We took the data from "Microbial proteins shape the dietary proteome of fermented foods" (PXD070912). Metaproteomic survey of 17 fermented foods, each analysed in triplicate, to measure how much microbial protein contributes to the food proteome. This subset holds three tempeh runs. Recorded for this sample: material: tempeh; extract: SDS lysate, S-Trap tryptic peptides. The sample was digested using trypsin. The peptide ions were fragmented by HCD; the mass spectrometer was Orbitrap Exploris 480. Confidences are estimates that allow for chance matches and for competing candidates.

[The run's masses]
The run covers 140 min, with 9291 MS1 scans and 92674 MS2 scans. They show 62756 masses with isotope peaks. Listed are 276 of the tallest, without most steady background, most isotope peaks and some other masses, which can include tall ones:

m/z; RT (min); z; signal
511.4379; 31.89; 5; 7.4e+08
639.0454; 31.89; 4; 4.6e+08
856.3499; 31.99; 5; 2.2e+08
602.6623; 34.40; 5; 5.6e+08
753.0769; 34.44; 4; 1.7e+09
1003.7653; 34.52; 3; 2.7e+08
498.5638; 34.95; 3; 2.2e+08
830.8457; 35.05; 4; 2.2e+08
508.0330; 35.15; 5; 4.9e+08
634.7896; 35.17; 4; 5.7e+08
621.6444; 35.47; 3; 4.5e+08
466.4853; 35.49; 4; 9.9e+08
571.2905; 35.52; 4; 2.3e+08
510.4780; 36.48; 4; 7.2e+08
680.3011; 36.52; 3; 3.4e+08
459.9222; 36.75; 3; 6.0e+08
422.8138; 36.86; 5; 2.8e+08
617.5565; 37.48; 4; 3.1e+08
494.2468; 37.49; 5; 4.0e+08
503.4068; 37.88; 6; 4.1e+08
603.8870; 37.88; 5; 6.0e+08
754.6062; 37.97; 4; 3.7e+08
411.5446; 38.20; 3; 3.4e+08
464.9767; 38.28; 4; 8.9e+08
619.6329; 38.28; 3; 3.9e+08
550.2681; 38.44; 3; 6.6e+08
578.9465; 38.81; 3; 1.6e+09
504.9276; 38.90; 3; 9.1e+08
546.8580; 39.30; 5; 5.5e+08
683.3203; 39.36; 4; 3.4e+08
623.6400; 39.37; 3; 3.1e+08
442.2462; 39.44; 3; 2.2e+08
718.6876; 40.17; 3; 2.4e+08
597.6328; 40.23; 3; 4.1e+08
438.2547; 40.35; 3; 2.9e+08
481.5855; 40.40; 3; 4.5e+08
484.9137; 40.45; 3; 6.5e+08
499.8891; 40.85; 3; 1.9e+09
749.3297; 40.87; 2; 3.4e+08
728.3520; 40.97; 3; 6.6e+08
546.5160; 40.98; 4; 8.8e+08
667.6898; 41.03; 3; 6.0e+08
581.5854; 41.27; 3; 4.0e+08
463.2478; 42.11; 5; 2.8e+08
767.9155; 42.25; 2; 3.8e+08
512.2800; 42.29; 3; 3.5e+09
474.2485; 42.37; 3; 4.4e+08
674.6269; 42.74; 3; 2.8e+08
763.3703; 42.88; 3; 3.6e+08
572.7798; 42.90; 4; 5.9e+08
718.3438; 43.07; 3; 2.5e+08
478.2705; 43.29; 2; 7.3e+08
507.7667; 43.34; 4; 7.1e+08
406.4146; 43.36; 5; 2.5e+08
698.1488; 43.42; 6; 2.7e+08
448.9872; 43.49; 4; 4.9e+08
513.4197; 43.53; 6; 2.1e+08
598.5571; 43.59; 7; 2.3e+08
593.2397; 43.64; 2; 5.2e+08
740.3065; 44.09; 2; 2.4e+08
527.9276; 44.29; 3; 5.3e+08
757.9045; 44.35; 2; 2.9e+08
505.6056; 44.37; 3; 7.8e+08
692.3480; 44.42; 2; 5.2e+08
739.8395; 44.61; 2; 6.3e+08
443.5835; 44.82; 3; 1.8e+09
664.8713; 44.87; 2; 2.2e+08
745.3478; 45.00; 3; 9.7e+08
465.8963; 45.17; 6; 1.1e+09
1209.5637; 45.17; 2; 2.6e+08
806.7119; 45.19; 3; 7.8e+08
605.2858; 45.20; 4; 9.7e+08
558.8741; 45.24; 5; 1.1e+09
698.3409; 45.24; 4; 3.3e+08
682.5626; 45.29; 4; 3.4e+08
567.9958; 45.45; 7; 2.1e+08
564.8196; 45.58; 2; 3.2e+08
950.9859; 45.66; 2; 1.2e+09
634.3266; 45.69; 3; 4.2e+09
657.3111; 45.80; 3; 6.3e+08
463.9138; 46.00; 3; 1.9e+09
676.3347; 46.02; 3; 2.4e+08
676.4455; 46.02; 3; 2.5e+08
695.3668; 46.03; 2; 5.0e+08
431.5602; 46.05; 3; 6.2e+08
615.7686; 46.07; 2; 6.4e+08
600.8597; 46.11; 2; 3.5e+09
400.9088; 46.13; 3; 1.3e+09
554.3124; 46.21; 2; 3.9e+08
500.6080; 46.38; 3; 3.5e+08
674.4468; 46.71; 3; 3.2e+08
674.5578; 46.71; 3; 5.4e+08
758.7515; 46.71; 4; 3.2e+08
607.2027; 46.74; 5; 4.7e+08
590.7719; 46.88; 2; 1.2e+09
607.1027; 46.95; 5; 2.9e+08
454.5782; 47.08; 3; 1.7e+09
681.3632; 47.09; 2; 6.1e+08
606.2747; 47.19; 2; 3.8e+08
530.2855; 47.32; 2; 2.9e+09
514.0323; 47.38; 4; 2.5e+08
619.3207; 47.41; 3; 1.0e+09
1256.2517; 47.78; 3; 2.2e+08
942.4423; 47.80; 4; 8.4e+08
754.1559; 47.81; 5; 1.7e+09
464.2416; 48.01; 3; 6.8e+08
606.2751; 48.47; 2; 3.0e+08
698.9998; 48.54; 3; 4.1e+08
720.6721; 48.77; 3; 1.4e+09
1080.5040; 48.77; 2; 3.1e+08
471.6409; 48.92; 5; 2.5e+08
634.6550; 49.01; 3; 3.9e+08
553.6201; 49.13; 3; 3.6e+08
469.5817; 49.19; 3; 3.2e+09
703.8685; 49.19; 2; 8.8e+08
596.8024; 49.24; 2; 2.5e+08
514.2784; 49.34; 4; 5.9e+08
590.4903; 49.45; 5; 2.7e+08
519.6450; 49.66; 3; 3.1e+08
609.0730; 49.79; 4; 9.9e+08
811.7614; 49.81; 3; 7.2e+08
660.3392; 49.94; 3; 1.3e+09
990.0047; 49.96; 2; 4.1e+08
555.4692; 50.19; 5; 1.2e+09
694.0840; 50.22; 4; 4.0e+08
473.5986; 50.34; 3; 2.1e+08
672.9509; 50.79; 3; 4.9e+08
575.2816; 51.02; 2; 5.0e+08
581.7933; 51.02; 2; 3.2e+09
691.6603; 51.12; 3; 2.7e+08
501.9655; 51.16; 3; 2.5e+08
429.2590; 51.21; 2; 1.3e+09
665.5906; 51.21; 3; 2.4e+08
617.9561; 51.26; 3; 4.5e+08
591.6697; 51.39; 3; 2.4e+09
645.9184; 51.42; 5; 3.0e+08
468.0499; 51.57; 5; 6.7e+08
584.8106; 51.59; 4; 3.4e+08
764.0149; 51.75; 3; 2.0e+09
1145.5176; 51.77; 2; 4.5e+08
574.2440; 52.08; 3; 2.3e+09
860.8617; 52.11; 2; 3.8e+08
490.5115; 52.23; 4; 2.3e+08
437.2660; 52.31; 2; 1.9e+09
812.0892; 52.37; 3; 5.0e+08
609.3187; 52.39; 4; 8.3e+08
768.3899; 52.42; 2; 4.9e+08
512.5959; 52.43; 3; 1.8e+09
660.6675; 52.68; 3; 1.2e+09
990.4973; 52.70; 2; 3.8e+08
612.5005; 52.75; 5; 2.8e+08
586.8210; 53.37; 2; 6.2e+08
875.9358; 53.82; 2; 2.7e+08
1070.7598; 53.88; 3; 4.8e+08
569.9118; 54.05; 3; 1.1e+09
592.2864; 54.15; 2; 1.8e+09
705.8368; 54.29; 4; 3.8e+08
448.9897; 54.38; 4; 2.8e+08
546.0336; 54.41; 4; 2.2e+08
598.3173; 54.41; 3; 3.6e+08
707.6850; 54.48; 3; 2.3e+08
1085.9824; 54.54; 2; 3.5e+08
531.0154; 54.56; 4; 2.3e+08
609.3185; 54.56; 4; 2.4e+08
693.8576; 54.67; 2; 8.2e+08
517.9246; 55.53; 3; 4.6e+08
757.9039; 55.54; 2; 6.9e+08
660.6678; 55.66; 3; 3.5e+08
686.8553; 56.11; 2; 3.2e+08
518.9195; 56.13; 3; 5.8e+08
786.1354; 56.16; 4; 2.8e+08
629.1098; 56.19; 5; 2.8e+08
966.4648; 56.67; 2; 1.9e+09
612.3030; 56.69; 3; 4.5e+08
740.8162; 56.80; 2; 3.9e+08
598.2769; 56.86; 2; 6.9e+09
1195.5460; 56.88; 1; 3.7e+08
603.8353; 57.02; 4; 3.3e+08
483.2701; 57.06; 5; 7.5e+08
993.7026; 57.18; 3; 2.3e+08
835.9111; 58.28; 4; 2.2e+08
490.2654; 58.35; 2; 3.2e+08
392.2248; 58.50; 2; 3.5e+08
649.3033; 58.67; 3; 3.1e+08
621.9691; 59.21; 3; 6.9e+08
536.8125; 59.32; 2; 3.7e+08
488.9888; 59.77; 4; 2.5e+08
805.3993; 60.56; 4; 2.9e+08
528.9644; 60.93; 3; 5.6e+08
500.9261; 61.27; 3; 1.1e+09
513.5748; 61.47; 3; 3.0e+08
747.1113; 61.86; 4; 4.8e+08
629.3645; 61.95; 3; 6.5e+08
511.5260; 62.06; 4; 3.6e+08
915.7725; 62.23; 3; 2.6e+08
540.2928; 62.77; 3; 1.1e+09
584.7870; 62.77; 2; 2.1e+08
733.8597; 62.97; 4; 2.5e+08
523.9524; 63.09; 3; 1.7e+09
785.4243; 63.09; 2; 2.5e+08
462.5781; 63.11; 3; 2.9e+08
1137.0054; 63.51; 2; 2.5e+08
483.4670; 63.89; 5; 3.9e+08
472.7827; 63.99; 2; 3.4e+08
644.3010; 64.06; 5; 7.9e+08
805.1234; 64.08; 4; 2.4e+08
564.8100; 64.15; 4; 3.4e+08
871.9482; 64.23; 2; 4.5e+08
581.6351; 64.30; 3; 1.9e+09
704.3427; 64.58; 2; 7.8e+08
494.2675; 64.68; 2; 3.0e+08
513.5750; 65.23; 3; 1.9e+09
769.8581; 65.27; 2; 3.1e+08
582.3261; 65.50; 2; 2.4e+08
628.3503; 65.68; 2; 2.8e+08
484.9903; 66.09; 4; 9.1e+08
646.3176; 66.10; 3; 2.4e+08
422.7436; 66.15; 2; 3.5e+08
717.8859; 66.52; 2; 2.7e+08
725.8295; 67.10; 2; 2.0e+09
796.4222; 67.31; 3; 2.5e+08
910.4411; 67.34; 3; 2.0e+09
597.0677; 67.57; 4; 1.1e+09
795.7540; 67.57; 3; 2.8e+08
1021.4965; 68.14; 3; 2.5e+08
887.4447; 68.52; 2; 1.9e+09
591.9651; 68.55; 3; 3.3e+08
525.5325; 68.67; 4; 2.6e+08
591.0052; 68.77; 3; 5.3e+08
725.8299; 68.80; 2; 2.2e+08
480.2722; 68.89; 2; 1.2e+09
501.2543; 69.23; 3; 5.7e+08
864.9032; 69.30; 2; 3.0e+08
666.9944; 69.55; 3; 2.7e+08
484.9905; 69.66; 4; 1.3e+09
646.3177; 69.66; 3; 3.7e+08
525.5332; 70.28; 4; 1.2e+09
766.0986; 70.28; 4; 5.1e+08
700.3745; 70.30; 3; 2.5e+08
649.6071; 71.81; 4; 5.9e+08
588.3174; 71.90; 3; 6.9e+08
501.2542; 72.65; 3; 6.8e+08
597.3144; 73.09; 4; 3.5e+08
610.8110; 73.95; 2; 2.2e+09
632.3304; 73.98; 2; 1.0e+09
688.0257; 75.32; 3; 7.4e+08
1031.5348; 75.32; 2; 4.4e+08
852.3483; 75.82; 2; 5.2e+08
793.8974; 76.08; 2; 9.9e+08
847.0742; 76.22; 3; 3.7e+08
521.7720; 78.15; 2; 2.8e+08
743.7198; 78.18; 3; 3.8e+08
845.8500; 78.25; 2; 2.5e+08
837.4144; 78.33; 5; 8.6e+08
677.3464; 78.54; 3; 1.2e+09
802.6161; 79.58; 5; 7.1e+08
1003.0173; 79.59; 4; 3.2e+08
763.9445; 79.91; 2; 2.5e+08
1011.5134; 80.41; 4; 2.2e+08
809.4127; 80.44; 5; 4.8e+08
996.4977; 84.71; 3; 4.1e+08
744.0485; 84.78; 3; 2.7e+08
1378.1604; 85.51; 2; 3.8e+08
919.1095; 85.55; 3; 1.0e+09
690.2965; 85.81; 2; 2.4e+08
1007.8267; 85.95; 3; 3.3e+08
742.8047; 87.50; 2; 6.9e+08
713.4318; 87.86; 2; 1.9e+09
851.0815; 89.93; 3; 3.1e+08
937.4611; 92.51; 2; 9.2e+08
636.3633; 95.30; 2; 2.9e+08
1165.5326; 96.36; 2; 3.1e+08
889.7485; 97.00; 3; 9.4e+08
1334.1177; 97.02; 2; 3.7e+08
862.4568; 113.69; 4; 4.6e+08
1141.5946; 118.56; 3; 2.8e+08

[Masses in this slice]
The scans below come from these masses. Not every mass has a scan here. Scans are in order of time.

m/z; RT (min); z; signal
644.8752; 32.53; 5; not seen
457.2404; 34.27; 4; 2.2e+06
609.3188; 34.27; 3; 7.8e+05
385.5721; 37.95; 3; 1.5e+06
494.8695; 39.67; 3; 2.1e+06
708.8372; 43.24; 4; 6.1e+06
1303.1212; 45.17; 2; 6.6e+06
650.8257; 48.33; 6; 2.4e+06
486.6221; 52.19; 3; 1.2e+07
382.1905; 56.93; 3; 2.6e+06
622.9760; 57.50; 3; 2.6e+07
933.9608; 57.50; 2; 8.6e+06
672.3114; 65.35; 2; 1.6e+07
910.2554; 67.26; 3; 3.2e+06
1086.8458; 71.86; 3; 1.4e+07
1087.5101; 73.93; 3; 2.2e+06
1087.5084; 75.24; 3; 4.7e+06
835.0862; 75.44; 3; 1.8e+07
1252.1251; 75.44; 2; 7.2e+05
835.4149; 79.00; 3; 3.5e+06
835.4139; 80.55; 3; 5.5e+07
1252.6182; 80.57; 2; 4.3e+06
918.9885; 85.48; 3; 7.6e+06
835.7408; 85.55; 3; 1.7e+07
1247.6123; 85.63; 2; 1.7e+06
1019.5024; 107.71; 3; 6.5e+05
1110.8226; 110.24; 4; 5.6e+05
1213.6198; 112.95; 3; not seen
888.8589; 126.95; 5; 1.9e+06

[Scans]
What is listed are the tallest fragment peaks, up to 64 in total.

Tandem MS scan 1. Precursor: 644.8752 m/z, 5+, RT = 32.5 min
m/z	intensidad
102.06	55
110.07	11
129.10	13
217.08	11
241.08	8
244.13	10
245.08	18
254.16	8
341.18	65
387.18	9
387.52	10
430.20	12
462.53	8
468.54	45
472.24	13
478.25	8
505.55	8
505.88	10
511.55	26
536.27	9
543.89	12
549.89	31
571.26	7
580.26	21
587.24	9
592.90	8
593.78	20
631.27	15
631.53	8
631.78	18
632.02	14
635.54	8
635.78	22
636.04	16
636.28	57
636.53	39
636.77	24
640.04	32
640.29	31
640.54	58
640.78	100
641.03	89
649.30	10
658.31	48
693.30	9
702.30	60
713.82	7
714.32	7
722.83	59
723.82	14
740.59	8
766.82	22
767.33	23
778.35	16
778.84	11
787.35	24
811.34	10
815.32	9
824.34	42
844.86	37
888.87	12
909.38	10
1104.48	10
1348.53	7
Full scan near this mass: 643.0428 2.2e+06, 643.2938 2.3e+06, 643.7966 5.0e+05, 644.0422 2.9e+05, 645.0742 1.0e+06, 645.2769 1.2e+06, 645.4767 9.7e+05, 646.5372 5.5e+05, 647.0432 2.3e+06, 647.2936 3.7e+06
Assignments:
102.06,imm. E
110.07,imm. H
217.08,internal-ED-CO
244.13,y2
245.08,internal-ED
254.16,b2
341.18,y3
387.18,b10+++
387.52,b10+++ isotope
430.20,b11+++
468.54,b12+++
472.24,y8++
478.25,b4
511.55,b13+++
536.27,y9++
549.89,b14+++
571.26,b10-H2O++
580.26,b10++
592.90,b15+++
593.78,y10++
635.78,b11-H2O++
636.28,b11-NH3++
649.30,y11-H2O++
658.31,y11++
693.30,b12-H2O++
702.30,b12++
713.82,y12-H2O++
714.32,y12-NH3++
722.83,y12++
766.82,b13++
767.33,b13++ isotope
778.35,y13-H2O++
778.84,y13-NH3++
787.35,y13++
815.32,b14-H2O++
824.34,b14++
844.86,y14++
888.87,b15++
909.38,y15++
Proposed sequence: RPSHGKHEDDEDEDEEEDQPRPDHPPQ (high)

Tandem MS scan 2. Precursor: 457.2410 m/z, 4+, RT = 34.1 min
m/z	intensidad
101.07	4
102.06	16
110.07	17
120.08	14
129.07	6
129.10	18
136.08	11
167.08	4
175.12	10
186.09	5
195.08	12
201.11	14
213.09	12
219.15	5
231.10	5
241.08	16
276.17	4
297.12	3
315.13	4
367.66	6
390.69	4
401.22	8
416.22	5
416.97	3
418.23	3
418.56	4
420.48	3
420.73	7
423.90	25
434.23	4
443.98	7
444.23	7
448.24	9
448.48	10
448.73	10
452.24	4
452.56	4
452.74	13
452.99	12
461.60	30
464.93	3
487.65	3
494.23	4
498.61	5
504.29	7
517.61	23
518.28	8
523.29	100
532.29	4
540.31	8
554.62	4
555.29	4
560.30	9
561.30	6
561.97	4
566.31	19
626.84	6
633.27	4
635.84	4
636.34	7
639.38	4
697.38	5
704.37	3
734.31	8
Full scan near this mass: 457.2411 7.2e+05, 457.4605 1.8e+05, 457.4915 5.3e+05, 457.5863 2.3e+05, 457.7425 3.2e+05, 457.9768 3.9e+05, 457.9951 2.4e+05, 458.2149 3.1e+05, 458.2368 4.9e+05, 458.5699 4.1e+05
Assignments:
101.07,imm. Q
102.06,a1
110.07,imm. H
175.12,y1
186.09,internal-GQ
201.11,y3++
231.10,a2
241.08,b2-H2O
297.12,internal-EGQ-H2O
315.13,internal-EGQ
401.22,y3
423.90,y10+++
452.74,p-H2O++++
452.99,p-NH3++++
461.60,y11+++
504.29,y12+++
523.29,y13+++
532.29,b9++
566.31,y14+++
626.84,y10-NH3++
635.84,b11-H2O++
704.37,b12-H2O++
Proposed sequence: EEGQIPRPRPQHPER (high)

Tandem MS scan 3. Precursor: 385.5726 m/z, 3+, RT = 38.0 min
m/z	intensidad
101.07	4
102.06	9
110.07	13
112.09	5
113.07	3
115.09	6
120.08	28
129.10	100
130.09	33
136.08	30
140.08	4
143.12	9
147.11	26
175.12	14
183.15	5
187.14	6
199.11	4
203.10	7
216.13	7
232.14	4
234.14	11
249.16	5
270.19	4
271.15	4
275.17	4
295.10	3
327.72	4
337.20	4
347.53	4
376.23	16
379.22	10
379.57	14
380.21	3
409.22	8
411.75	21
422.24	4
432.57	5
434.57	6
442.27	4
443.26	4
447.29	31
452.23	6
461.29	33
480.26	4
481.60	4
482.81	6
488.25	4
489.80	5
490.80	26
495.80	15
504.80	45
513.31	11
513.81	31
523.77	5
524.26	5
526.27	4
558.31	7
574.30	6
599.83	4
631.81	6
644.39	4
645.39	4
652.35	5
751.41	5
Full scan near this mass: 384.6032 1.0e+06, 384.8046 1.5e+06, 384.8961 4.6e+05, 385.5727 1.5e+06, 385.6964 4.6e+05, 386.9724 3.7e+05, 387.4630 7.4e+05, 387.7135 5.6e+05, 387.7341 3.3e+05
Assignments:
112.09,imm. R-NH3
129.10,y1-H2O
130.09,y1-NH3
147.11,y1
175.12,b3-H2O++
216.13,y2-H2O
234.14,y2
270.19,b2
376.23,b6++
379.57,p-H2O+++
411.75,b7++
443.26,y8++
461.29,b8++
490.80,y9-H2O++
495.80,b9-H2O++
504.80,b9++
Proposed sequence: RIPLRDAVSK (high)

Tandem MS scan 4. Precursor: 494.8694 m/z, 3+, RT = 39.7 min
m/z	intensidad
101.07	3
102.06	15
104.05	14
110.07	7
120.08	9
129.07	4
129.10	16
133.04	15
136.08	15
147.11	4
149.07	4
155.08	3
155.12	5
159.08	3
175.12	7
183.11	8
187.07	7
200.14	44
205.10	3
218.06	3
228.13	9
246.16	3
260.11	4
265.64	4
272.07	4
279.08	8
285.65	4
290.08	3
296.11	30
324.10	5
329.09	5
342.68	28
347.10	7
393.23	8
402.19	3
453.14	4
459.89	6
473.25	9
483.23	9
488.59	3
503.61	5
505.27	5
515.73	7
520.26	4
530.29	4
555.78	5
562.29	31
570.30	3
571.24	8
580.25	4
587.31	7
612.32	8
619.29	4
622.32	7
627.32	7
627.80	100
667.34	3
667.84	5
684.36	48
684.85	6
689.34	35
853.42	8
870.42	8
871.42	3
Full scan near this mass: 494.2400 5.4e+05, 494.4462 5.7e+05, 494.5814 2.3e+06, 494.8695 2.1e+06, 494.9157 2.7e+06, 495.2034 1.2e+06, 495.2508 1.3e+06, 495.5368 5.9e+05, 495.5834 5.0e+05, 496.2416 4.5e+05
Assignments:
102.06,imm. E
110.07,imm. H
120.08,imm. F
133.04,a1
136.08,imm. Y
175.12,y1
246.16,y2
265.64,y4++
296.11,a2
324.10,b2
329.09,internal-EC(cam)G-H2O
342.68,y6++
347.10,internal-EC(cam)G
393.23,y3
453.14,b3
515.73,y9++
530.29,y4
571.24,y10-H2O++
580.25,y10++
587.31,y5
667.34,y6-NH3
684.36,y6
870.42,y8
Proposed sequence: C(cam)YEC(cam)GEPGHFAR (high)
Likely co-fragmented peptide: NLMNRPEGPPNSR/3 at m/z 494.58, with b2 228.13, y4 473.25, y5 570.30, y6 627.32, y8 853.42

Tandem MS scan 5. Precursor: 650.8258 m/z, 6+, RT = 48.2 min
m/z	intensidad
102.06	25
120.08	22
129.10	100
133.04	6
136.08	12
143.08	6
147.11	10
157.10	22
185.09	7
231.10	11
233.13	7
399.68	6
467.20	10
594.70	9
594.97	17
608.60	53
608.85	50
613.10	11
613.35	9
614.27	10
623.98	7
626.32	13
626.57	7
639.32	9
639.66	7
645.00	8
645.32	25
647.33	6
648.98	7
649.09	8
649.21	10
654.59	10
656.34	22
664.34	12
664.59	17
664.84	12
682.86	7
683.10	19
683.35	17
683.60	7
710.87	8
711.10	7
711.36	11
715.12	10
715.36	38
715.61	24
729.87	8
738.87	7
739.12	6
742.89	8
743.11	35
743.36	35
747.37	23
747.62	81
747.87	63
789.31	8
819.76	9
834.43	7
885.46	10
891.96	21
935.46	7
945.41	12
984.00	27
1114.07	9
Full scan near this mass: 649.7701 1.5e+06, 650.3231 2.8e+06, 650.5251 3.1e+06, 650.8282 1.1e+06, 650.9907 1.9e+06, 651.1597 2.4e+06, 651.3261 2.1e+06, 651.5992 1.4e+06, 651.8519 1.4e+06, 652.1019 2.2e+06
Assignments:
102.06,imm. E
120.08,imm. F
129.10,y1-H2O
136.08,imm. Y
147.11,y1
399.68,b7-H2O++
467.20,b4
594.97,y16+++
614.27,b5
623.98,y17+++
645.32,b17+++
656.34,y18+++
729.87,y13++
834.43,y15-H2O++
885.46,y24+++
891.96,y16++
935.46,y17++
945.41,b8
984.00,y18++
1114.07,y20++
Proposed sequence: SHNQFTTELSTPTKTPYPSPNIHGHHLQQQSSATK (fairly high)

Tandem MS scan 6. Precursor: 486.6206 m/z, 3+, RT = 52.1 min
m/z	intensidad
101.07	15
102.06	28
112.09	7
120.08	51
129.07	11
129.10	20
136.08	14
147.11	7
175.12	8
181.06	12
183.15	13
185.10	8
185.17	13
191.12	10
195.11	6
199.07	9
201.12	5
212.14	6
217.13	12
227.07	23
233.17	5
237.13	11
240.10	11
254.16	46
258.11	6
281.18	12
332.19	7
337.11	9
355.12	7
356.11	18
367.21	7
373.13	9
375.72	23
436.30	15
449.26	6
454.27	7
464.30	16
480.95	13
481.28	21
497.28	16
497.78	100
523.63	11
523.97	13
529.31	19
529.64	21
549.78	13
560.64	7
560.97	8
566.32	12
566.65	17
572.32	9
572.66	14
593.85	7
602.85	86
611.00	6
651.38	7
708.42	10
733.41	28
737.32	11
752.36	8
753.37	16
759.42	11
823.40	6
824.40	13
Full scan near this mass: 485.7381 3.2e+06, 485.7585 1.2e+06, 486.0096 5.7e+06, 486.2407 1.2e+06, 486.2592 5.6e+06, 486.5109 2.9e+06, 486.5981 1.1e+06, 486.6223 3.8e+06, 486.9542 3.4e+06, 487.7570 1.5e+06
Assignments:
101.07,imm. Q
112.09,imm. R-NH3
120.08,imm. F
175.12,y1
237.13,b2-NH3
254.16,b2
281.18,b5++
367.21,y6-NH3++
375.72,y6++
436.30,a4
449.26,y7++
454.27,y11+++
464.30,b4
480.95,p-NH3+++
481.28,p-NH3+++ isotope
497.28,y4
497.78,y8++
593.85,b10++
602.85,y10++
708.42,b6
733.41,y6-NH3
Proposed sequence: PRPIPFPRPQPR (high)

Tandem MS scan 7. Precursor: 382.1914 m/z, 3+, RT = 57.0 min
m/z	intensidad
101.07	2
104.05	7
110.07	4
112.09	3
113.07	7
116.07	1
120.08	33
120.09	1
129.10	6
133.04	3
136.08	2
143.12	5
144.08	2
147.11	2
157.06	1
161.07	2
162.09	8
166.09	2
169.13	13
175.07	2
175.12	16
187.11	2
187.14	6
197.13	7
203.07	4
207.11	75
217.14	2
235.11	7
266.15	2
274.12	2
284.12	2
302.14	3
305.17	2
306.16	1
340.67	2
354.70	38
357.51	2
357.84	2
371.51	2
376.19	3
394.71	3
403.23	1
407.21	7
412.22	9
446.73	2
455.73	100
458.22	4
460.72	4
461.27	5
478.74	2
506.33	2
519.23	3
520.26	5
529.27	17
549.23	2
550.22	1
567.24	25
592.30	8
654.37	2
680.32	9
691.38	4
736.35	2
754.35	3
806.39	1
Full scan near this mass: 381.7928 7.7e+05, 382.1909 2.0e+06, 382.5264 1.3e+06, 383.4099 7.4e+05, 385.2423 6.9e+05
Assignments:
104.05,imm. M
112.09,imm. R-NH3
120.08,imm. F
175.07,internal-SD-CO
175.12,y1
203.07,internal-SD
207.11,a2
235.11,b2
305.17,y4++
354.70,y5++
376.19,p-H2O+++
412.22,y6++
446.73,y7-H2O++
455.73,y7++
520.26,y8-H2O++
529.27,y8++
592.30,y4-NH3
806.39,y6-NH3
Proposed sequence: SFSDVMFRR (high)

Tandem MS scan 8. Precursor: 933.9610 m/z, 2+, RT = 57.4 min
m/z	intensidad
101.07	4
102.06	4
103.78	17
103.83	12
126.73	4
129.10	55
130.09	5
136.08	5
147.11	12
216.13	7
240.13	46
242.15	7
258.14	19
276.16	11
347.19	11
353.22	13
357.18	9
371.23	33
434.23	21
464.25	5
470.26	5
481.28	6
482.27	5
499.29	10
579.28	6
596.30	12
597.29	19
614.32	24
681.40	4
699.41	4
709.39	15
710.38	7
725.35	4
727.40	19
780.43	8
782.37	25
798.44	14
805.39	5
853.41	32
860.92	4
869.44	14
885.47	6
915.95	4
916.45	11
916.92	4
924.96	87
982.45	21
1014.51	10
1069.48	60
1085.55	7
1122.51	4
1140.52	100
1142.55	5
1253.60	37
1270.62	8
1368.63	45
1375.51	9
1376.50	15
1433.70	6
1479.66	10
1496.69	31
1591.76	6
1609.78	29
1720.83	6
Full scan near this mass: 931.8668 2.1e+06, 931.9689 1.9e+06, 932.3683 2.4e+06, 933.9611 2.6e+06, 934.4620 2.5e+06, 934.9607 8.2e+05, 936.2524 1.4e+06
Assignments:
101.07,imm. Q
102.06,a1
129.10,y1-H2O
130.09,y1-NH3
136.08,imm. Y
147.11,y1
240.13,b2-H2O
242.15,internal-LQ
258.14,b2
276.16,y2
347.19,y3
353.22,b3-H2O
357.18,internal-LQD
371.23,b3
434.23,y4
470.26,internal-LQDI
481.28,b4-H2O
482.27,b4-NH3
499.29,b4
579.28,y5-H2O
596.30,b5-H2O
597.29,y5
614.32,b5
699.41,a6
709.39,b6-H2O
710.38,b6-NH3
725.35,y6
727.40,b6
780.43,b7-H2O
782.37,y7
798.44,b7
805.39,y15++
853.41,y8
869.44,y16++
885.47,b8
924.96,p-H2O++
982.45,y9
1014.51,b9
1069.48,y10
1085.55,b10
1122.51,y11-H2O
1140.52,y11
1253.60,y12
1270.62,b12
1368.63,y13
1433.70,b13
1479.66,y14-NH3
1496.69,y14
1591.76,b15
1609.78,y15
Proposed sequence: EKLQDIASEAGQYSAEK (high)

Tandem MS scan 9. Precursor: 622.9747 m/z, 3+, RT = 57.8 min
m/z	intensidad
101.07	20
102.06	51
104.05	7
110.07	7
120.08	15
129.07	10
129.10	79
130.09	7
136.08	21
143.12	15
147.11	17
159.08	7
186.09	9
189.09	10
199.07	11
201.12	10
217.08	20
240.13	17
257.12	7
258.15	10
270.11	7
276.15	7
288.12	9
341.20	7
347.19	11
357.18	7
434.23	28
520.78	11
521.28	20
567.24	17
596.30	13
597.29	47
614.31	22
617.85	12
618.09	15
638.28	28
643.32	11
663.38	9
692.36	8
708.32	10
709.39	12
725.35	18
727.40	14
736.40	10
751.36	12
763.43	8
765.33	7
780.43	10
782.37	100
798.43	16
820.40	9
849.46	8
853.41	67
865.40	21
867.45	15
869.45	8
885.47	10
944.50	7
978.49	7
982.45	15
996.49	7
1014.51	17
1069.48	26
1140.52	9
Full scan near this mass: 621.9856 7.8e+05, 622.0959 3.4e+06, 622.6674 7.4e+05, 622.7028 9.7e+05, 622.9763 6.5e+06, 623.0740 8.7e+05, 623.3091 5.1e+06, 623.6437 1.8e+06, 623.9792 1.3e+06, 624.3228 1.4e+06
The same neutral mass as scan 8, at another charge and at about the same time. The peaks in common include that scan's y4, y5, y6, y7, y8, y9, y10 and y11.
Assignments:
101.07,imm. Q
102.06,a1
129.07,internal-AG
129.10,y1-H2O
130.09,y1-NH3
136.08,imm. Y
147.11,y1
159.08,internal-AS
186.09,internal-GQ
189.09,internal-SE-CO
199.07,internal-SE-H2O
217.08,internal-SE
240.13,b2-H2O
257.12,internal-AGQ
258.15,b2
270.11,internal-ASE-H2O
276.15,y2
288.12,internal-ASE
347.19,y3
357.18,internal-LQD
434.23,y4
596.30,b5-H2O
597.29,y5
614.31,b5
708.32,y6-NH3
709.39,b6-H2O
725.35,y6
727.40,b6
780.43,b7-H2O
782.37,y7
798.43,b7
853.41,y8
867.45,b8-H2O
885.47,b8
982.45,y9
996.49,b9-H2O
1014.51,b9
1069.48,y10
1140.52,y11
Proposed sequence: EKLQDIASEAGQYSAEK (high)
Likely co-fragmented peptide: KKMEKELINLATMC(cam)R/3 at m/z 622.33, with y4 567.24, y5 638.28, y6 751.36, y7 865.40, y8 978.49

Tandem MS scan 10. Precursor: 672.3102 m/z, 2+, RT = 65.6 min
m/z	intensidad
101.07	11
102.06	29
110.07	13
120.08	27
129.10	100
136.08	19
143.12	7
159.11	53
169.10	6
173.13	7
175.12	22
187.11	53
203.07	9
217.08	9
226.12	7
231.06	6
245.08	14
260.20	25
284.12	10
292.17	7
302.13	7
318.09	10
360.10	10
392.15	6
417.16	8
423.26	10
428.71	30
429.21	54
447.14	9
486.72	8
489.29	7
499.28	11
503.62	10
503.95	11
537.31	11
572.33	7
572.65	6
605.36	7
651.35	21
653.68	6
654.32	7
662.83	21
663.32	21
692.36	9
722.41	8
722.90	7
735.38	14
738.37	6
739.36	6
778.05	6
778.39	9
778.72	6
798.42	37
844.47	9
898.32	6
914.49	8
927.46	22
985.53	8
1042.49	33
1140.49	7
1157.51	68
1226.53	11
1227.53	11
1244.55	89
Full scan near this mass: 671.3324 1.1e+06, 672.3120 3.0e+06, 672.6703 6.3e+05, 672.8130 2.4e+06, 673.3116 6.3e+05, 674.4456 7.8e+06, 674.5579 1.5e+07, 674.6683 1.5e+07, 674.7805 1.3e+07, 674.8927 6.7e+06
Assignments:
102.06,imm. E
120.08,imm. F
136.08,imm. Y
159.11,a2
169.10,b2-H2O
187.11,b2
203.07,internal-SD
217.08,internal-DE-CO
231.06,internal-DD
245.08,internal-DE
260.20,y2
284.12,b3-H2O
292.17,internal-YK
302.13,b3
318.09,internal-SDD
360.10,internal-DDE
417.16,b4
423.26,y3
447.14,internal-SDDE
537.31,y4
651.35,y5
798.42,y6
927.46,y7
1042.49,y8
1140.49,y9-NH3
1157.51,y9
1226.53,y10-H2O
1227.53,y10-NH3
1244.55,y10
Proposed sequence: VSDDEFNNYKL (high)

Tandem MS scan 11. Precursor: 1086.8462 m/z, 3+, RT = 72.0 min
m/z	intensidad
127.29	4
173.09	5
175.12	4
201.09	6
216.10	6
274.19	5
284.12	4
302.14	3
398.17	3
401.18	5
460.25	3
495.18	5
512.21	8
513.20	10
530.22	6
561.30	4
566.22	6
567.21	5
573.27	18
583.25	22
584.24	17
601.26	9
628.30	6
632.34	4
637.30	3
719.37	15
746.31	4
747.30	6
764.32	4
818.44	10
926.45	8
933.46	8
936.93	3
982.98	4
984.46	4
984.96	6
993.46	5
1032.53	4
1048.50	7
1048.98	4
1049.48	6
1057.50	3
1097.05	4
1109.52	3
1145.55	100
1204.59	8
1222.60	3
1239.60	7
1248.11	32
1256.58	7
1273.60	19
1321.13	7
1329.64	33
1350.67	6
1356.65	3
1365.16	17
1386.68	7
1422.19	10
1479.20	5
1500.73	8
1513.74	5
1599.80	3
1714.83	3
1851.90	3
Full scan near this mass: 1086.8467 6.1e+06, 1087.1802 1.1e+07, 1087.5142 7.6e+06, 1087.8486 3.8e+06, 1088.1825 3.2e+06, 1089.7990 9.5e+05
Assignments:
173.09,a2
175.12,y1
201.09,b2
216.10,internal-TN
274.19,y2
284.12,b3-H2O
302.14,b3
398.17,b4-H2O
401.18,internal-ATNN
460.25,y4
512.21,b5-H2O
513.20,b5-NH3
530.22,b5
561.30,y5
573.27,y11++
583.25,b6-H2O
584.24,b6-NH3
601.26,b6
628.30,y12-H2O++
632.34,y6
637.30,y12++
719.37,y7
746.31,b7-H2O
747.30,b7-NH3
764.32,b7
818.44,y8
926.45,y17++
933.46,y9
936.93,b17++
982.98,y18++
984.46,b18-H2O++
984.96,b18-NH3++
993.46,b18++
1032.53,y19++
1048.50,y10
1048.98,b19-NH3++
1049.48,b19-NH3++ isotope
1057.50,b19++
1097.05,y20++
1145.55,y11
1204.59,y22++
1239.60,y23-NH3++
1248.11,y23++
1256.58,y12-NH3
1273.60,y12
1321.13,y24-NH3++
1329.64,y24++
1356.65,y25-NH3++
1365.16,y25++
1386.68,y13
1422.19,y26++
1479.20,y27++
1500.73,y14
1599.80,y15
1714.83,y16
1851.90,y17
Proposed sequence: EATNNAYSNTEVIHDVNIQPDDVSATGEVR (high)

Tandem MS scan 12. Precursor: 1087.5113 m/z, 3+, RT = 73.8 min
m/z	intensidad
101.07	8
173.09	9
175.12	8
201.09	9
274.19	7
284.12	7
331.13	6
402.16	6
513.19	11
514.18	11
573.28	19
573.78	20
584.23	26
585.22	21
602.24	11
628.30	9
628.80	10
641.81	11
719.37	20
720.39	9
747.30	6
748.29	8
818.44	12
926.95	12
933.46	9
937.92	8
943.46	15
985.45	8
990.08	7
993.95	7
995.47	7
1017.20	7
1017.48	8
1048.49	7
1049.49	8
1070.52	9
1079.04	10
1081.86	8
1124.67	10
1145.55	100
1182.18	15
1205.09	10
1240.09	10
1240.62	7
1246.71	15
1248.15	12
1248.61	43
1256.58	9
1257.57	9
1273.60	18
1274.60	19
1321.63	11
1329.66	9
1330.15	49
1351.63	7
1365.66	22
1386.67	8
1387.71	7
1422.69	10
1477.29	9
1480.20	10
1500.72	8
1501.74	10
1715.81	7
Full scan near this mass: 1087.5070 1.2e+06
Relative to scan 11, this peptide measures about 2.00 Da heavier. Shared peaks include scan 11's y7, y8, y9, y10, y11, y11++, y12 and y13. Shifted by that mass, divided by the ion's charge: that scan's b17++ to 937.92, y27++ to 1480.20.
Assignments:
101.07,imm. Q
173.09,a2
175.12,y1
201.09,b2
274.19,y2
284.12,b3-H2O
331.13,internal-TN(deam)N
402.16,internal-ATN(deam)N
513.19,b5-H2O
514.18,b5-NH3
573.28,y11++
573.78,y11++ isotope
584.23,b6-H2O
585.22,b6-NH3
602.24,b6
628.30,y12-H2O++
628.80,y12-NH3++
719.37,y7
747.30,b7-H2O
748.29,b7-NH3
818.44,y8
926.95,y17++
933.46,y9
937.92,b17++
985.45,b18-H2O++
1048.49,y10
1049.49,b19-H2O++
1145.55,y11
1205.09,y22++
1240.09,y23-NH3++
1248.61,y23++
1256.58,y12-NH3
1257.57,y12-NH3 isotope
1273.60,y12
1274.60,y12 isotope
1321.63,y24-NH3++
1330.15,y24++
1365.66,y25++
1386.67,y13
1422.69,y26++
1480.20,y27++
1501.74,y14
1715.81,y16
Proposed sequence: EATN(deam)NAYSNTEVIHDVN(deam)IQPDDVSATGEVR (low); EATNN(deam)AYSNTEVIHDVN(deam)IQPDDVSATGEVR (very low); EATN(deam)NAYSNTEVIHDVNIQ(deam)PDDVSATGEVR (very low); EATN(deam)NAYSN(deam)TEVIHDVNIQPDDVSATGEVR (very low)
The fragments leave the site open.

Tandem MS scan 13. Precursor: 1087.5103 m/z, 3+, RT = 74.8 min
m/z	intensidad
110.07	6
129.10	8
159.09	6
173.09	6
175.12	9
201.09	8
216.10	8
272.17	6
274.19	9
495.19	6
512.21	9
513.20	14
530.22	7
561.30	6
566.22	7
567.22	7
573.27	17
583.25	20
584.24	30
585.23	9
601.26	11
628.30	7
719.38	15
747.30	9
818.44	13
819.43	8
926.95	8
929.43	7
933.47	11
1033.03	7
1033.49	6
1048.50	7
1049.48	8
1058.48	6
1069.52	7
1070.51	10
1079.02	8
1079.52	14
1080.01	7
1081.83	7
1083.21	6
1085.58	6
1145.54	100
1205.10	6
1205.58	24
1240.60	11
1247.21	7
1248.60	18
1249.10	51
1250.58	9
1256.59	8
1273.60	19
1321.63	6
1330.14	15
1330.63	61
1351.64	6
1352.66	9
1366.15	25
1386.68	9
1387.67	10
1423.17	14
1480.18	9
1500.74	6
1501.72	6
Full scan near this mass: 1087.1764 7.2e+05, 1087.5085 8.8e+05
Against scan 11, the neutral mass is about 1.99 Da heavier. Shared peaks include scan 11's y7, y8, y9, y10, y11, y11++, y12 and y13. Shifted by that mass, divided by the ion's charge: that scan's b19++ to 1058.48, y22++ to 1205.58, y23++ to 1249.10, y24++ to 1330.63, y25++ to 1366.15.
Assignments:
110.07,imm. H
173.09,a2
175.12,y1
201.09,b2
216.10,internal-TN
274.19,y2
512.21,b5-H2O
513.20,b5-NH3
530.22,b5
561.30,y5
573.27,y11++
583.25,b6-H2O
584.24,b6-NH3
601.26,b6
628.30,y12-H2O++
719.38,y7
747.30,b7-NH3
818.44,y8
926.95,y17++
933.47,y9
1033.03,y19++
1048.50,y10
1049.48,b19-H2O++
1058.48,b19++
1081.83,p-NH3+++
1145.54,y11
1205.58,y22++
1240.60,y23-NH3++
1249.10,y23++
1256.59,y12-NH3
1273.60,y12
1321.63,y24-H2O++
1330.63,y24++
1366.15,y25++
1386.68,y13
1423.17,y26++
1480.18,y27++
1501.72,y14
Proposed sequence: EATNNAYSN(deam)TEVIHDVN(deam)IQPDDVSATGEVR (medium)

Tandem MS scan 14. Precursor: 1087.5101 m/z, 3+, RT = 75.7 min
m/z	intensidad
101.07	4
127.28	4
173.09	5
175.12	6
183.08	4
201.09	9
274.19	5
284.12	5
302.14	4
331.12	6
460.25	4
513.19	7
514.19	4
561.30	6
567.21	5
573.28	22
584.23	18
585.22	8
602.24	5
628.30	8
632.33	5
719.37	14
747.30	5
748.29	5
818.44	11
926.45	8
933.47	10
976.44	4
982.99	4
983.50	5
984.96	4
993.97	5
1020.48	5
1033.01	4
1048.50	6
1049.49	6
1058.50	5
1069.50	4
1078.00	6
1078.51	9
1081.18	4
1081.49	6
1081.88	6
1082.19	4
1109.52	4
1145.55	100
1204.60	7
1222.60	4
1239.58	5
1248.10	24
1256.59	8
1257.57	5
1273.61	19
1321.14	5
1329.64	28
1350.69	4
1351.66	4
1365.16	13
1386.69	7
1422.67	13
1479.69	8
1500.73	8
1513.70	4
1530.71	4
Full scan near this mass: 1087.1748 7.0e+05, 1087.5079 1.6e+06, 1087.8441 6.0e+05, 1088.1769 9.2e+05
Assignments:
101.07,imm. Q
173.09,a2
175.12,y1
183.08,b2-H2O
201.09,b2
274.19,y2
284.12,b3-H2O
302.14,b3
331.12,internal-TNN(deam)
460.25,y4
513.19,b5-H2O
561.30,y5
573.28,y11++
584.23,b6-H2O
602.24,b6
628.30,y12-H2O++
632.33,y6
719.37,y7
747.30,b7-H2O
818.44,y8
926.45,y17++
933.47,y9
982.99,y18++
984.96,b18-H2O++
1020.48,y28+++
1048.50,y10
1081.49,p-NH3+++
1145.55,y11
1204.60,y22++
1239.58,y23-NH3++
1248.10,y23++
1273.61,y12
1329.64,y24++
1365.16,y25++
1386.69,y13
1422.67,y26++
1479.69,y27++
1500.73,y14
Proposed sequence: EATNN(deam)AYSNTEVIHDVNIQPDDVSATGEVR picked at isotope +1 (medium); EATN(deam)NAYSNTEVIHDVNIQPDDVSATGEVR picked at isotope +1 (very low)

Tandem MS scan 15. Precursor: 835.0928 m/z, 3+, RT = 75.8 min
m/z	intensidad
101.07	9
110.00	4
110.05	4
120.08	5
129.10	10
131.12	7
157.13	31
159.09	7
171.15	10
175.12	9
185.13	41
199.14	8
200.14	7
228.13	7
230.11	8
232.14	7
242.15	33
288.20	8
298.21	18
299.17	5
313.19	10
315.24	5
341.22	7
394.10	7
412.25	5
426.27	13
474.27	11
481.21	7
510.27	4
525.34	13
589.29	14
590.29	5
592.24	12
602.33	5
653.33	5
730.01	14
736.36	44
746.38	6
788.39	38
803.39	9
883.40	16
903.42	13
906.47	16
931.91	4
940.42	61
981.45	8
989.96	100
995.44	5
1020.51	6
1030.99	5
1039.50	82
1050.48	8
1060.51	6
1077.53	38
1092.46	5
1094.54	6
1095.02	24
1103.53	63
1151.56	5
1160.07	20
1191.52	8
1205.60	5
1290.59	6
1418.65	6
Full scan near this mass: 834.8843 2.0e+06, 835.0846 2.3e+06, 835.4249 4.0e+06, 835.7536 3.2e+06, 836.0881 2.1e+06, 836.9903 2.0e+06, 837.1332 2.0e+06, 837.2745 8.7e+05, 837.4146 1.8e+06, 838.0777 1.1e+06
Assignments:
101.07,imm. Q
120.08,imm. F
157.13,a2
171.15,internal-VV-CO
175.12,y1
185.13,b2
199.14,internal-VV
200.14,internal-QV-CO
228.13,internal-QV
232.14,y2
242.15,internal-IQ
298.21,b3
313.19,internal-VVN
341.22,internal-IQV
426.27,b4
525.34,b5
602.33,y5
653.33,y11++
788.39,y7
803.39,y14++
883.40,y15++
903.42,y8
931.91,y16-NH3++
940.42,y16++
981.45,y17-NH3++
989.96,y17++
1039.50,y18++
1050.48,y9
1095.02,y19-NH3++
1103.53,y19++
1151.56,y20-NH3++
1160.07,y20++
Proposed sequence: ALIQVVNC(cam)NGERVFDGELQEGR (fairly high)

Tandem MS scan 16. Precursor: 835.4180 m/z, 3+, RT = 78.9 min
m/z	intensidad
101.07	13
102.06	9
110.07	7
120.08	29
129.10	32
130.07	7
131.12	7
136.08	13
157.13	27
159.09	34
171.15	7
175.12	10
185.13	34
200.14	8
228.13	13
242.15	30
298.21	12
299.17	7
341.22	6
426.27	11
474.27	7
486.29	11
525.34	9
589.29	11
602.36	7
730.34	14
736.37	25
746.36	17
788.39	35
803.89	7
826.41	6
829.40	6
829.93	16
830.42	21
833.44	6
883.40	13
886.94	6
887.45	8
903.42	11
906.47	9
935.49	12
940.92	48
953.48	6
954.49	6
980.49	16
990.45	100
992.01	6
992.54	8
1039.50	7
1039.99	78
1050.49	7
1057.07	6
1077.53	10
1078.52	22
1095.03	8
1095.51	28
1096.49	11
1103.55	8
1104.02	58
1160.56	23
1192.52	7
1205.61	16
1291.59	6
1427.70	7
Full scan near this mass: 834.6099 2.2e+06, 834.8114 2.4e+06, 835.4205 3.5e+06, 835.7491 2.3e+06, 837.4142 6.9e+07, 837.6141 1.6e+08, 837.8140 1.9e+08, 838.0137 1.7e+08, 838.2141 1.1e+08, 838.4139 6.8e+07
Relative to scan 15, this peptide measures about 0.98 Da heavier. Shared peaks include scan 15's b2, b3, b4, b5, y1, y7, y8 and y9. Shifted by that mass, divided by the ion's charge: scan 15's y14++ to 803.89, y16++ to 940.92, y17++ to 990.45, y18++ to 1039.99, y19++ to 1104.02.
Assignments:
101.07,imm. Q
102.06,imm. E
120.08,imm. F
157.13,a2
175.12,y1
185.13,b2
200.14,internal-QV-CO
228.13,internal-QV
242.15,internal-IQ
298.21,b3
341.22,internal-IQV
426.27,b4
525.34,b5
746.36,y13++
788.39,y7
803.89,y14++
829.40,p-H2O+++
903.42,y8
940.92,y16++
990.45,y17++
1039.99,y18++
1050.49,y9
1095.51,y19-NH3++
1104.02,y19++
1160.56,y20++
Proposed sequence: ALIQVVNC(cam)N(deam)GERVFDGELQEGR (low); ALIQVVN(deam)C(cam)NGERVFDGELQEGR (low)
The fragments leave the site open.

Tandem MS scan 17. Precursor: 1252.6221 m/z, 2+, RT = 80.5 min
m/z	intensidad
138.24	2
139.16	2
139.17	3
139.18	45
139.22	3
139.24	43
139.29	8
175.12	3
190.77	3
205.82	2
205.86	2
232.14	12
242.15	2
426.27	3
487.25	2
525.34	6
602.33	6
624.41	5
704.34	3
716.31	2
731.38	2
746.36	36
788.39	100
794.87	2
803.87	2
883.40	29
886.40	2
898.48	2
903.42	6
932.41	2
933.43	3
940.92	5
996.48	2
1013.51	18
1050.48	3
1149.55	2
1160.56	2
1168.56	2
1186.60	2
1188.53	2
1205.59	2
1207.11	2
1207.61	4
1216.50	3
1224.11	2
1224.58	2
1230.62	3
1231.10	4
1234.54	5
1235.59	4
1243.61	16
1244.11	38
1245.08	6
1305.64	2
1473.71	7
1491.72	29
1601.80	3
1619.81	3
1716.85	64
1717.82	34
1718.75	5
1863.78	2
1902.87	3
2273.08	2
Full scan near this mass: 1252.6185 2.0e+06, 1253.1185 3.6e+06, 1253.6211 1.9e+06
Against scan 15, this peptide measures about 0.97 Da heavier. The peaks in common include that scan's b4, b5, y1, y2, y5, y7, y8 and y9. Shifted by that mass, divided by the ion's charge: that scan's y14++ to 803.87, y16++ to 940.92, y20++ to 1160.56.
Assignments:
175.12,y1
232.14,y2
242.15,internal-IQ
426.27,b4
525.34,b5
602.33,y5
624.41,b6
731.38,y6
746.36,y13++
788.39,y7
794.87,y14-H2O++
803.87,y14++
886.40,y8-NH3
898.48,b8
903.42,y8
932.41,y16-NH3++
940.92,y16++
996.48,b9-NH3
1013.51,b9
1050.48,y9
1149.55,y10
1160.56,y20++
1243.61,p-H2O++
1244.11,p-NH3++
1305.64,y11
1473.71,y13-H2O
1491.72,y13
1601.80,b14
1716.85,b15
1863.78,y16-NH3
1902.87,b17
2273.08,b20
Proposed sequence: ALIQVVNC(cam)N(deam)GERVFDGELQEGR (high)

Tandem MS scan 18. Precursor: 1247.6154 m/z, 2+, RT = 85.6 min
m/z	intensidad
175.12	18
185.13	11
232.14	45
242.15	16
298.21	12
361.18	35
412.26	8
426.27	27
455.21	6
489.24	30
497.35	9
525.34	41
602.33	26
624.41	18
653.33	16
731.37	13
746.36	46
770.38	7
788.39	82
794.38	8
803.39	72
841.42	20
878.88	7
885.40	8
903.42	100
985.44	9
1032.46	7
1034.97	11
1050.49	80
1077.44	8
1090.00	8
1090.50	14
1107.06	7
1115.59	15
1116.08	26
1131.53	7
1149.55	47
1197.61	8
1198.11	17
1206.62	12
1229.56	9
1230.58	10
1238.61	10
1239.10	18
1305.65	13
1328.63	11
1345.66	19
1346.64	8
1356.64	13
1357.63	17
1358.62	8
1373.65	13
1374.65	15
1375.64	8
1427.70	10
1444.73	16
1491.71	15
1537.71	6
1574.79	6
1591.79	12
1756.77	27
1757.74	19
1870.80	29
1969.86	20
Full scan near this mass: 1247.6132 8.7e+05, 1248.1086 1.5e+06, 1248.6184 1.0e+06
Against scan 15, this peptide measures about 9.04 Da lighter. Recurring here: scan 15's y1, y2, y5, y7, y8, y9, y11++ and y14++. Moved by the same mass, divided by the ion's charge: scan 15's y15++ to 878.88, y17++ to 985.44, y18++ to 1034.97.
Assignments:
175.12,y1
185.13,b2
232.14,y2
242.15,internal-IQ
298.21,b3
361.18,y3
426.27,b4
489.24,y4
497.35,a5
525.34,b5
602.33,y5
624.41,b6
653.33,y11++
731.37,y6
746.36,y13++
770.38,y7-H2O
788.39,y7
794.38,y14-H2O++
803.39,y14++
878.88,y15++
885.40,y8-H2O
903.42,y8
985.44,y17++
1034.97,y18++
1050.49,y9
1090.00,y19-H2O++
1090.50,y19-NH3++
1149.55,y10
1238.61,p-H2O++
1239.10,p-NH3++
1305.65,y11
1328.63,b12-NH3
1345.66,b12
1427.70,b13-NH3
1444.73,b13
1491.71,y13
1591.79,b14
1756.77,y15
1870.80,y16
1969.86,y17
Proposed sequence: ALIQVVNC(triox)NGERVFDGELQEGR (fairly high)

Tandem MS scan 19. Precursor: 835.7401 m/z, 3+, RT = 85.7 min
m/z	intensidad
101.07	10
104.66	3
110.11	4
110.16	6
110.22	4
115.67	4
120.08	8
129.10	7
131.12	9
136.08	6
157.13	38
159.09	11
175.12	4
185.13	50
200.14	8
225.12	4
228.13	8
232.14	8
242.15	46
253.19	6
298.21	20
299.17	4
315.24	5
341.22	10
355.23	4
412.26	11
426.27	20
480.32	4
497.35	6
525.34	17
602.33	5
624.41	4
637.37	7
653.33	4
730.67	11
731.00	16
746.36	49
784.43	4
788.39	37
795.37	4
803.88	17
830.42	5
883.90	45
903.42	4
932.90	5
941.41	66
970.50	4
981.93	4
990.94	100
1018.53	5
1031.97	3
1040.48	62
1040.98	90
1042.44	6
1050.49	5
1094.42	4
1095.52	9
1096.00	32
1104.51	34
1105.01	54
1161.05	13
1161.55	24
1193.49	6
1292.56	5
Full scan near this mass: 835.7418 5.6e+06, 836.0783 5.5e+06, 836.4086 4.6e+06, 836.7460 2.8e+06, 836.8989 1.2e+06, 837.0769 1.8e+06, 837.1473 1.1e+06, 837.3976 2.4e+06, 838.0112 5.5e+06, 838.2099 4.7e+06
Compared with scan 17, this peptide measures about 0.97 Da heavier. Recurring here: scan 17's y1, y2, y5, y7, y8, y9, y13++ and y14++. Moved by the same mass, divided by the ion's charge: that scan's y16++ to 941.41, y20++ to 1161.05.
Assignments:
101.07,imm. Q
120.08,imm. F
157.13,a2
175.12,y1
185.13,b2
200.14,internal-QV-CO
228.13,internal-QV
232.14,y2
242.15,internal-IQ
298.21,b3
341.22,internal-IQV
355.23,internal-LIQ
426.27,b4
497.35,a5
525.34,b5
602.33,y5
624.41,b6
653.33,y11++
746.36,y13++
788.39,y7
795.37,y14-NH3++
803.88,y14++
883.90,y15++
903.42,y8
932.90,y16-NH3++
941.41,y16++
981.93,y17-H2O++
990.94,y17++
1040.48,y18++
1040.98,y18++ isotope
1050.49,y9
1096.00,y19-NH3++
1104.51,y19++
1161.05,y20++
1161.55,y20++ isotope
Proposed sequence: ALIQVVN(deam)C(cam)N(deam)GERVFDGELQEGR (high)

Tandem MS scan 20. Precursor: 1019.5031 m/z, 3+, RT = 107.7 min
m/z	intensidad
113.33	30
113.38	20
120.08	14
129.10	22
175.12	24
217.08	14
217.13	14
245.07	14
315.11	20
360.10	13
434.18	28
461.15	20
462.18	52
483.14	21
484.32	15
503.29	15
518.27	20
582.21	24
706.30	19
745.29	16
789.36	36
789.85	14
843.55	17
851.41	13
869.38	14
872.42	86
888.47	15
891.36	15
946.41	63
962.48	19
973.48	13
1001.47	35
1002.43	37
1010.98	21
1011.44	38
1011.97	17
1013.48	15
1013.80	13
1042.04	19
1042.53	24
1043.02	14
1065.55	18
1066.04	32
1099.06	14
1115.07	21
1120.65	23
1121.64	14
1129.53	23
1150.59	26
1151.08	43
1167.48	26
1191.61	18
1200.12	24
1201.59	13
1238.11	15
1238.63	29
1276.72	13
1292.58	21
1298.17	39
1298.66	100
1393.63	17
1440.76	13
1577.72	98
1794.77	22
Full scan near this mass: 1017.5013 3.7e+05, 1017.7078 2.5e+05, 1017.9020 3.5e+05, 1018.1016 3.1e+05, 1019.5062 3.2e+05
Assignments: no assignments
Proposed sequence: no confident match

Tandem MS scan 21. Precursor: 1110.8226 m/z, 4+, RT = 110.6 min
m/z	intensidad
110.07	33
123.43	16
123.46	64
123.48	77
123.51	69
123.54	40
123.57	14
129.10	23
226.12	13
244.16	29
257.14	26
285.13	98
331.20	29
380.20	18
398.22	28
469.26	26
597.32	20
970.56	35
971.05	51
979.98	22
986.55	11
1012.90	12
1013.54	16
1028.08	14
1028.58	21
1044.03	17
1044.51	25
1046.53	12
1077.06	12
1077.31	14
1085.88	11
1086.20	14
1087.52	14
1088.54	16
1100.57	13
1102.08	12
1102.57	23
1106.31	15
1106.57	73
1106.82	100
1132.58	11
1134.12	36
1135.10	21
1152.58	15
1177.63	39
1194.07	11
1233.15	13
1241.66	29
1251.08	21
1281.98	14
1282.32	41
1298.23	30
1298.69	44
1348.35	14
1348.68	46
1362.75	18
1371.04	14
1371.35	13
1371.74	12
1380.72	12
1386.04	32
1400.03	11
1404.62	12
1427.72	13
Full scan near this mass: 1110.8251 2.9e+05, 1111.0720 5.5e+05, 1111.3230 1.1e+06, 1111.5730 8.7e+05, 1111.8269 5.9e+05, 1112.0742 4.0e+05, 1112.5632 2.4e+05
Assignments:
110.07,imm. H
129.10,y1-H2O
244.16,y2
257.14,a2
285.13,b2
331.20,y3
380.20,b3-H2O
398.22,b3
469.26,b4
597.32,b5
970.56,y18++
979.98,b17++
986.55,y10
1012.90,y28+++
1028.08,y19++
1028.58,y19++ isotope
1077.06,y20-NH3++
1087.52,b19++
1106.31,p-H2O++++
1106.57,p-NH3++++
1106.82,p-NH3++++ isotope
1134.12,y21++
1177.63,y22++
1233.15,y23-NH3++
1241.66,y23++
1251.08,b22++
1281.98,y35+++
1282.32,y35+++ isotope
1348.35,y37+++
1348.68,y37+++ isotope
1386.04,y38+++
1404.62,b12
Proposed sequence: HFLAQSFNTNEDIAEKLQSPDDERKQIVTVEGGLSVISPK (fairly high)

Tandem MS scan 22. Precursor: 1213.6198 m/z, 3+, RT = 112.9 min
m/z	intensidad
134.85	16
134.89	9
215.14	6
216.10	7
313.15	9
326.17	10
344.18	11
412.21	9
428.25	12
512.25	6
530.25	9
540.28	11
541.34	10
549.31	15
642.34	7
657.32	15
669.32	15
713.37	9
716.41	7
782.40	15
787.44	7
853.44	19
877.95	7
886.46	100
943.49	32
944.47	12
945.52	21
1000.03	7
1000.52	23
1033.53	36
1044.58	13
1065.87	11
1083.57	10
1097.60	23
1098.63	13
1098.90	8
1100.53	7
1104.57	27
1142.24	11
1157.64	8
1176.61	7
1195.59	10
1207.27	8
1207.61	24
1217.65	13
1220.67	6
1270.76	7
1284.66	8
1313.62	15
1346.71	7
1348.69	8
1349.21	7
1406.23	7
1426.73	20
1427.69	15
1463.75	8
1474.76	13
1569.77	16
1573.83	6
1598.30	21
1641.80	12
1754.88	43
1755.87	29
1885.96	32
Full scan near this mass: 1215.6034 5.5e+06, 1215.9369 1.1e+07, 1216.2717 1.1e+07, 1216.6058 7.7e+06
Assignments: no assignments
Proposed sequence: no peptide assigned

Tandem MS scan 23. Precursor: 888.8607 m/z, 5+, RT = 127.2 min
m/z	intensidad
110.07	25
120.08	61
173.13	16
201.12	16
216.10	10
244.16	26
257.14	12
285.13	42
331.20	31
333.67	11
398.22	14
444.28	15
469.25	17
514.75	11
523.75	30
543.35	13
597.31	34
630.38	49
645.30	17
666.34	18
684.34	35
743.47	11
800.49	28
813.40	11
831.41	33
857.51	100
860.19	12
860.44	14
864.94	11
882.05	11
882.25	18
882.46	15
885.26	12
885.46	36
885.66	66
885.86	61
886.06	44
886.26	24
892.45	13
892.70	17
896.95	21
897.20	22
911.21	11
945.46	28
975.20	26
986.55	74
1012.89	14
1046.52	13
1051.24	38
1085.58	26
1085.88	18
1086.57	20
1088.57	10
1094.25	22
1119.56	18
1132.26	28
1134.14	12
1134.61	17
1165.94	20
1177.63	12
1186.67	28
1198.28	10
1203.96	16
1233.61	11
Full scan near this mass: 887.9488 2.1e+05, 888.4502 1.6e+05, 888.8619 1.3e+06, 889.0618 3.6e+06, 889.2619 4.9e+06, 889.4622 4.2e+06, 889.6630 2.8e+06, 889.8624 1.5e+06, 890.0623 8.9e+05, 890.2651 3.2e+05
The same neutral mass as scan 21, at another charge, but 17 min later. Shared peaks include that scan's b3, b4, b5, y2, y3, y10, y22++ and y28+++.
Assignments:
110.07,imm. H
120.08,imm. F
173.13,internal-VT-CO
201.12,internal-VT
216.10,internal-QS
244.16,y2
257.14,a2
285.13,b2
331.20,y3
333.67,b6-H2O++
398.22,b3
444.28,y4
469.25,b4
514.75,b9-H2O++
523.75,b9++
543.35,y5
597.31,b5
630.38,y6
645.30,b11++
666.34,b6-H2O
684.34,b6
743.47,y7
800.49,y8
813.40,b7-H2O
831.41,b7
857.51,y9
885.26,p-H2O^5
885.46,p-NH3^5
885.66,p-NH3^5 isotope
885.86,p-NH3^5 2nd isotope
886.06,p-NH3^5 3rd isotope
945.46,b8
975.20,y27+++
986.55,y10
1012.89,y28+++
1051.24,y29+++
1085.58,y20++
1094.25,y30+++
1132.26,y31+++
1165.94,y32+++
1177.63,y22++
1186.67,y12
1203.96,y33+++
Proposed sequence: HFLAQSFNTNEDIAEKLQSPDDERKQIVTVEGGLSVISPK (high)

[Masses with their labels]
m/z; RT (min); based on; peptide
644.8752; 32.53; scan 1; RPSHGKHEDDEDEDEEEDQPRPDHPPQ
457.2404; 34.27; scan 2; EEGQIPRPRPQHPER
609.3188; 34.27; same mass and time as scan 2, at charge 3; EEGQIPRPRPQHPER
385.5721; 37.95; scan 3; RIPLRDAVSK
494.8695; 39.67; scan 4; C(cam)YEC(cam)GEPGHFAR
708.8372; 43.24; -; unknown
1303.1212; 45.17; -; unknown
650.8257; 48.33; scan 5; SHNQFTTELSTPTKTPYPSPNIHGHHLQQQSSATK
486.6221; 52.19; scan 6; PRPIPFPRPQPR
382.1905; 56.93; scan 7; SFSDVMFRR
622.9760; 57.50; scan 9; EKLQDIASEAGQYSAEK
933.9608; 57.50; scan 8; EKLQDIASEAGQYSAEK
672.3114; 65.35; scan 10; VSDDEFNNYKL
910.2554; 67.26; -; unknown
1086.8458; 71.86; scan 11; EATNNAYSNTEVIHDVNIQPDDVSATGEVR
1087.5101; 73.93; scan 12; EATN(deam)NAYSNTEVIHDVN(deam)IQPDDVSATGEVR (site uncertain)
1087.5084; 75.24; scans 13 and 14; EATNN(deam)AYSNTEVIHDVNIQPDDVSATGEVR picked at isotope +1 (uncertain)
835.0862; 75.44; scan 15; ALIQVVNC(cam)NGERVFDGELQEGR
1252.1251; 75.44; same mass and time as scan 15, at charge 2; ALIQVVNC(cam)NGERVFDGELQEGR
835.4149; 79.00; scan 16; ALIQVVNC(cam)N(deam)GERVFDGELQEGR (site uncertain)
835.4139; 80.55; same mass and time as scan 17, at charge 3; ALIQVVNC(cam)N(deam)GERVFDGELQEGR
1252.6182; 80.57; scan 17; ALIQVVNC(cam)N(deam)GERVFDGELQEGR
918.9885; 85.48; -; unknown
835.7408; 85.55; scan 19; ALIQVVN(deam)C(cam)N(deam)GERVFDGELQEGR
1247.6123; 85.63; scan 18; ALIQVVNC(triox)NGERVFDGELQEGR
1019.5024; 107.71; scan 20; unknown
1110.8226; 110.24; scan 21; HFLAQSFNTNEDIAEKLQSPDDERKQIVTVEGGLSVISPK
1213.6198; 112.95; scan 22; unknown
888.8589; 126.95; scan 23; HFLAQSFNTNEDIAEKLQSPDDERKQIVTVEGGLSVISPK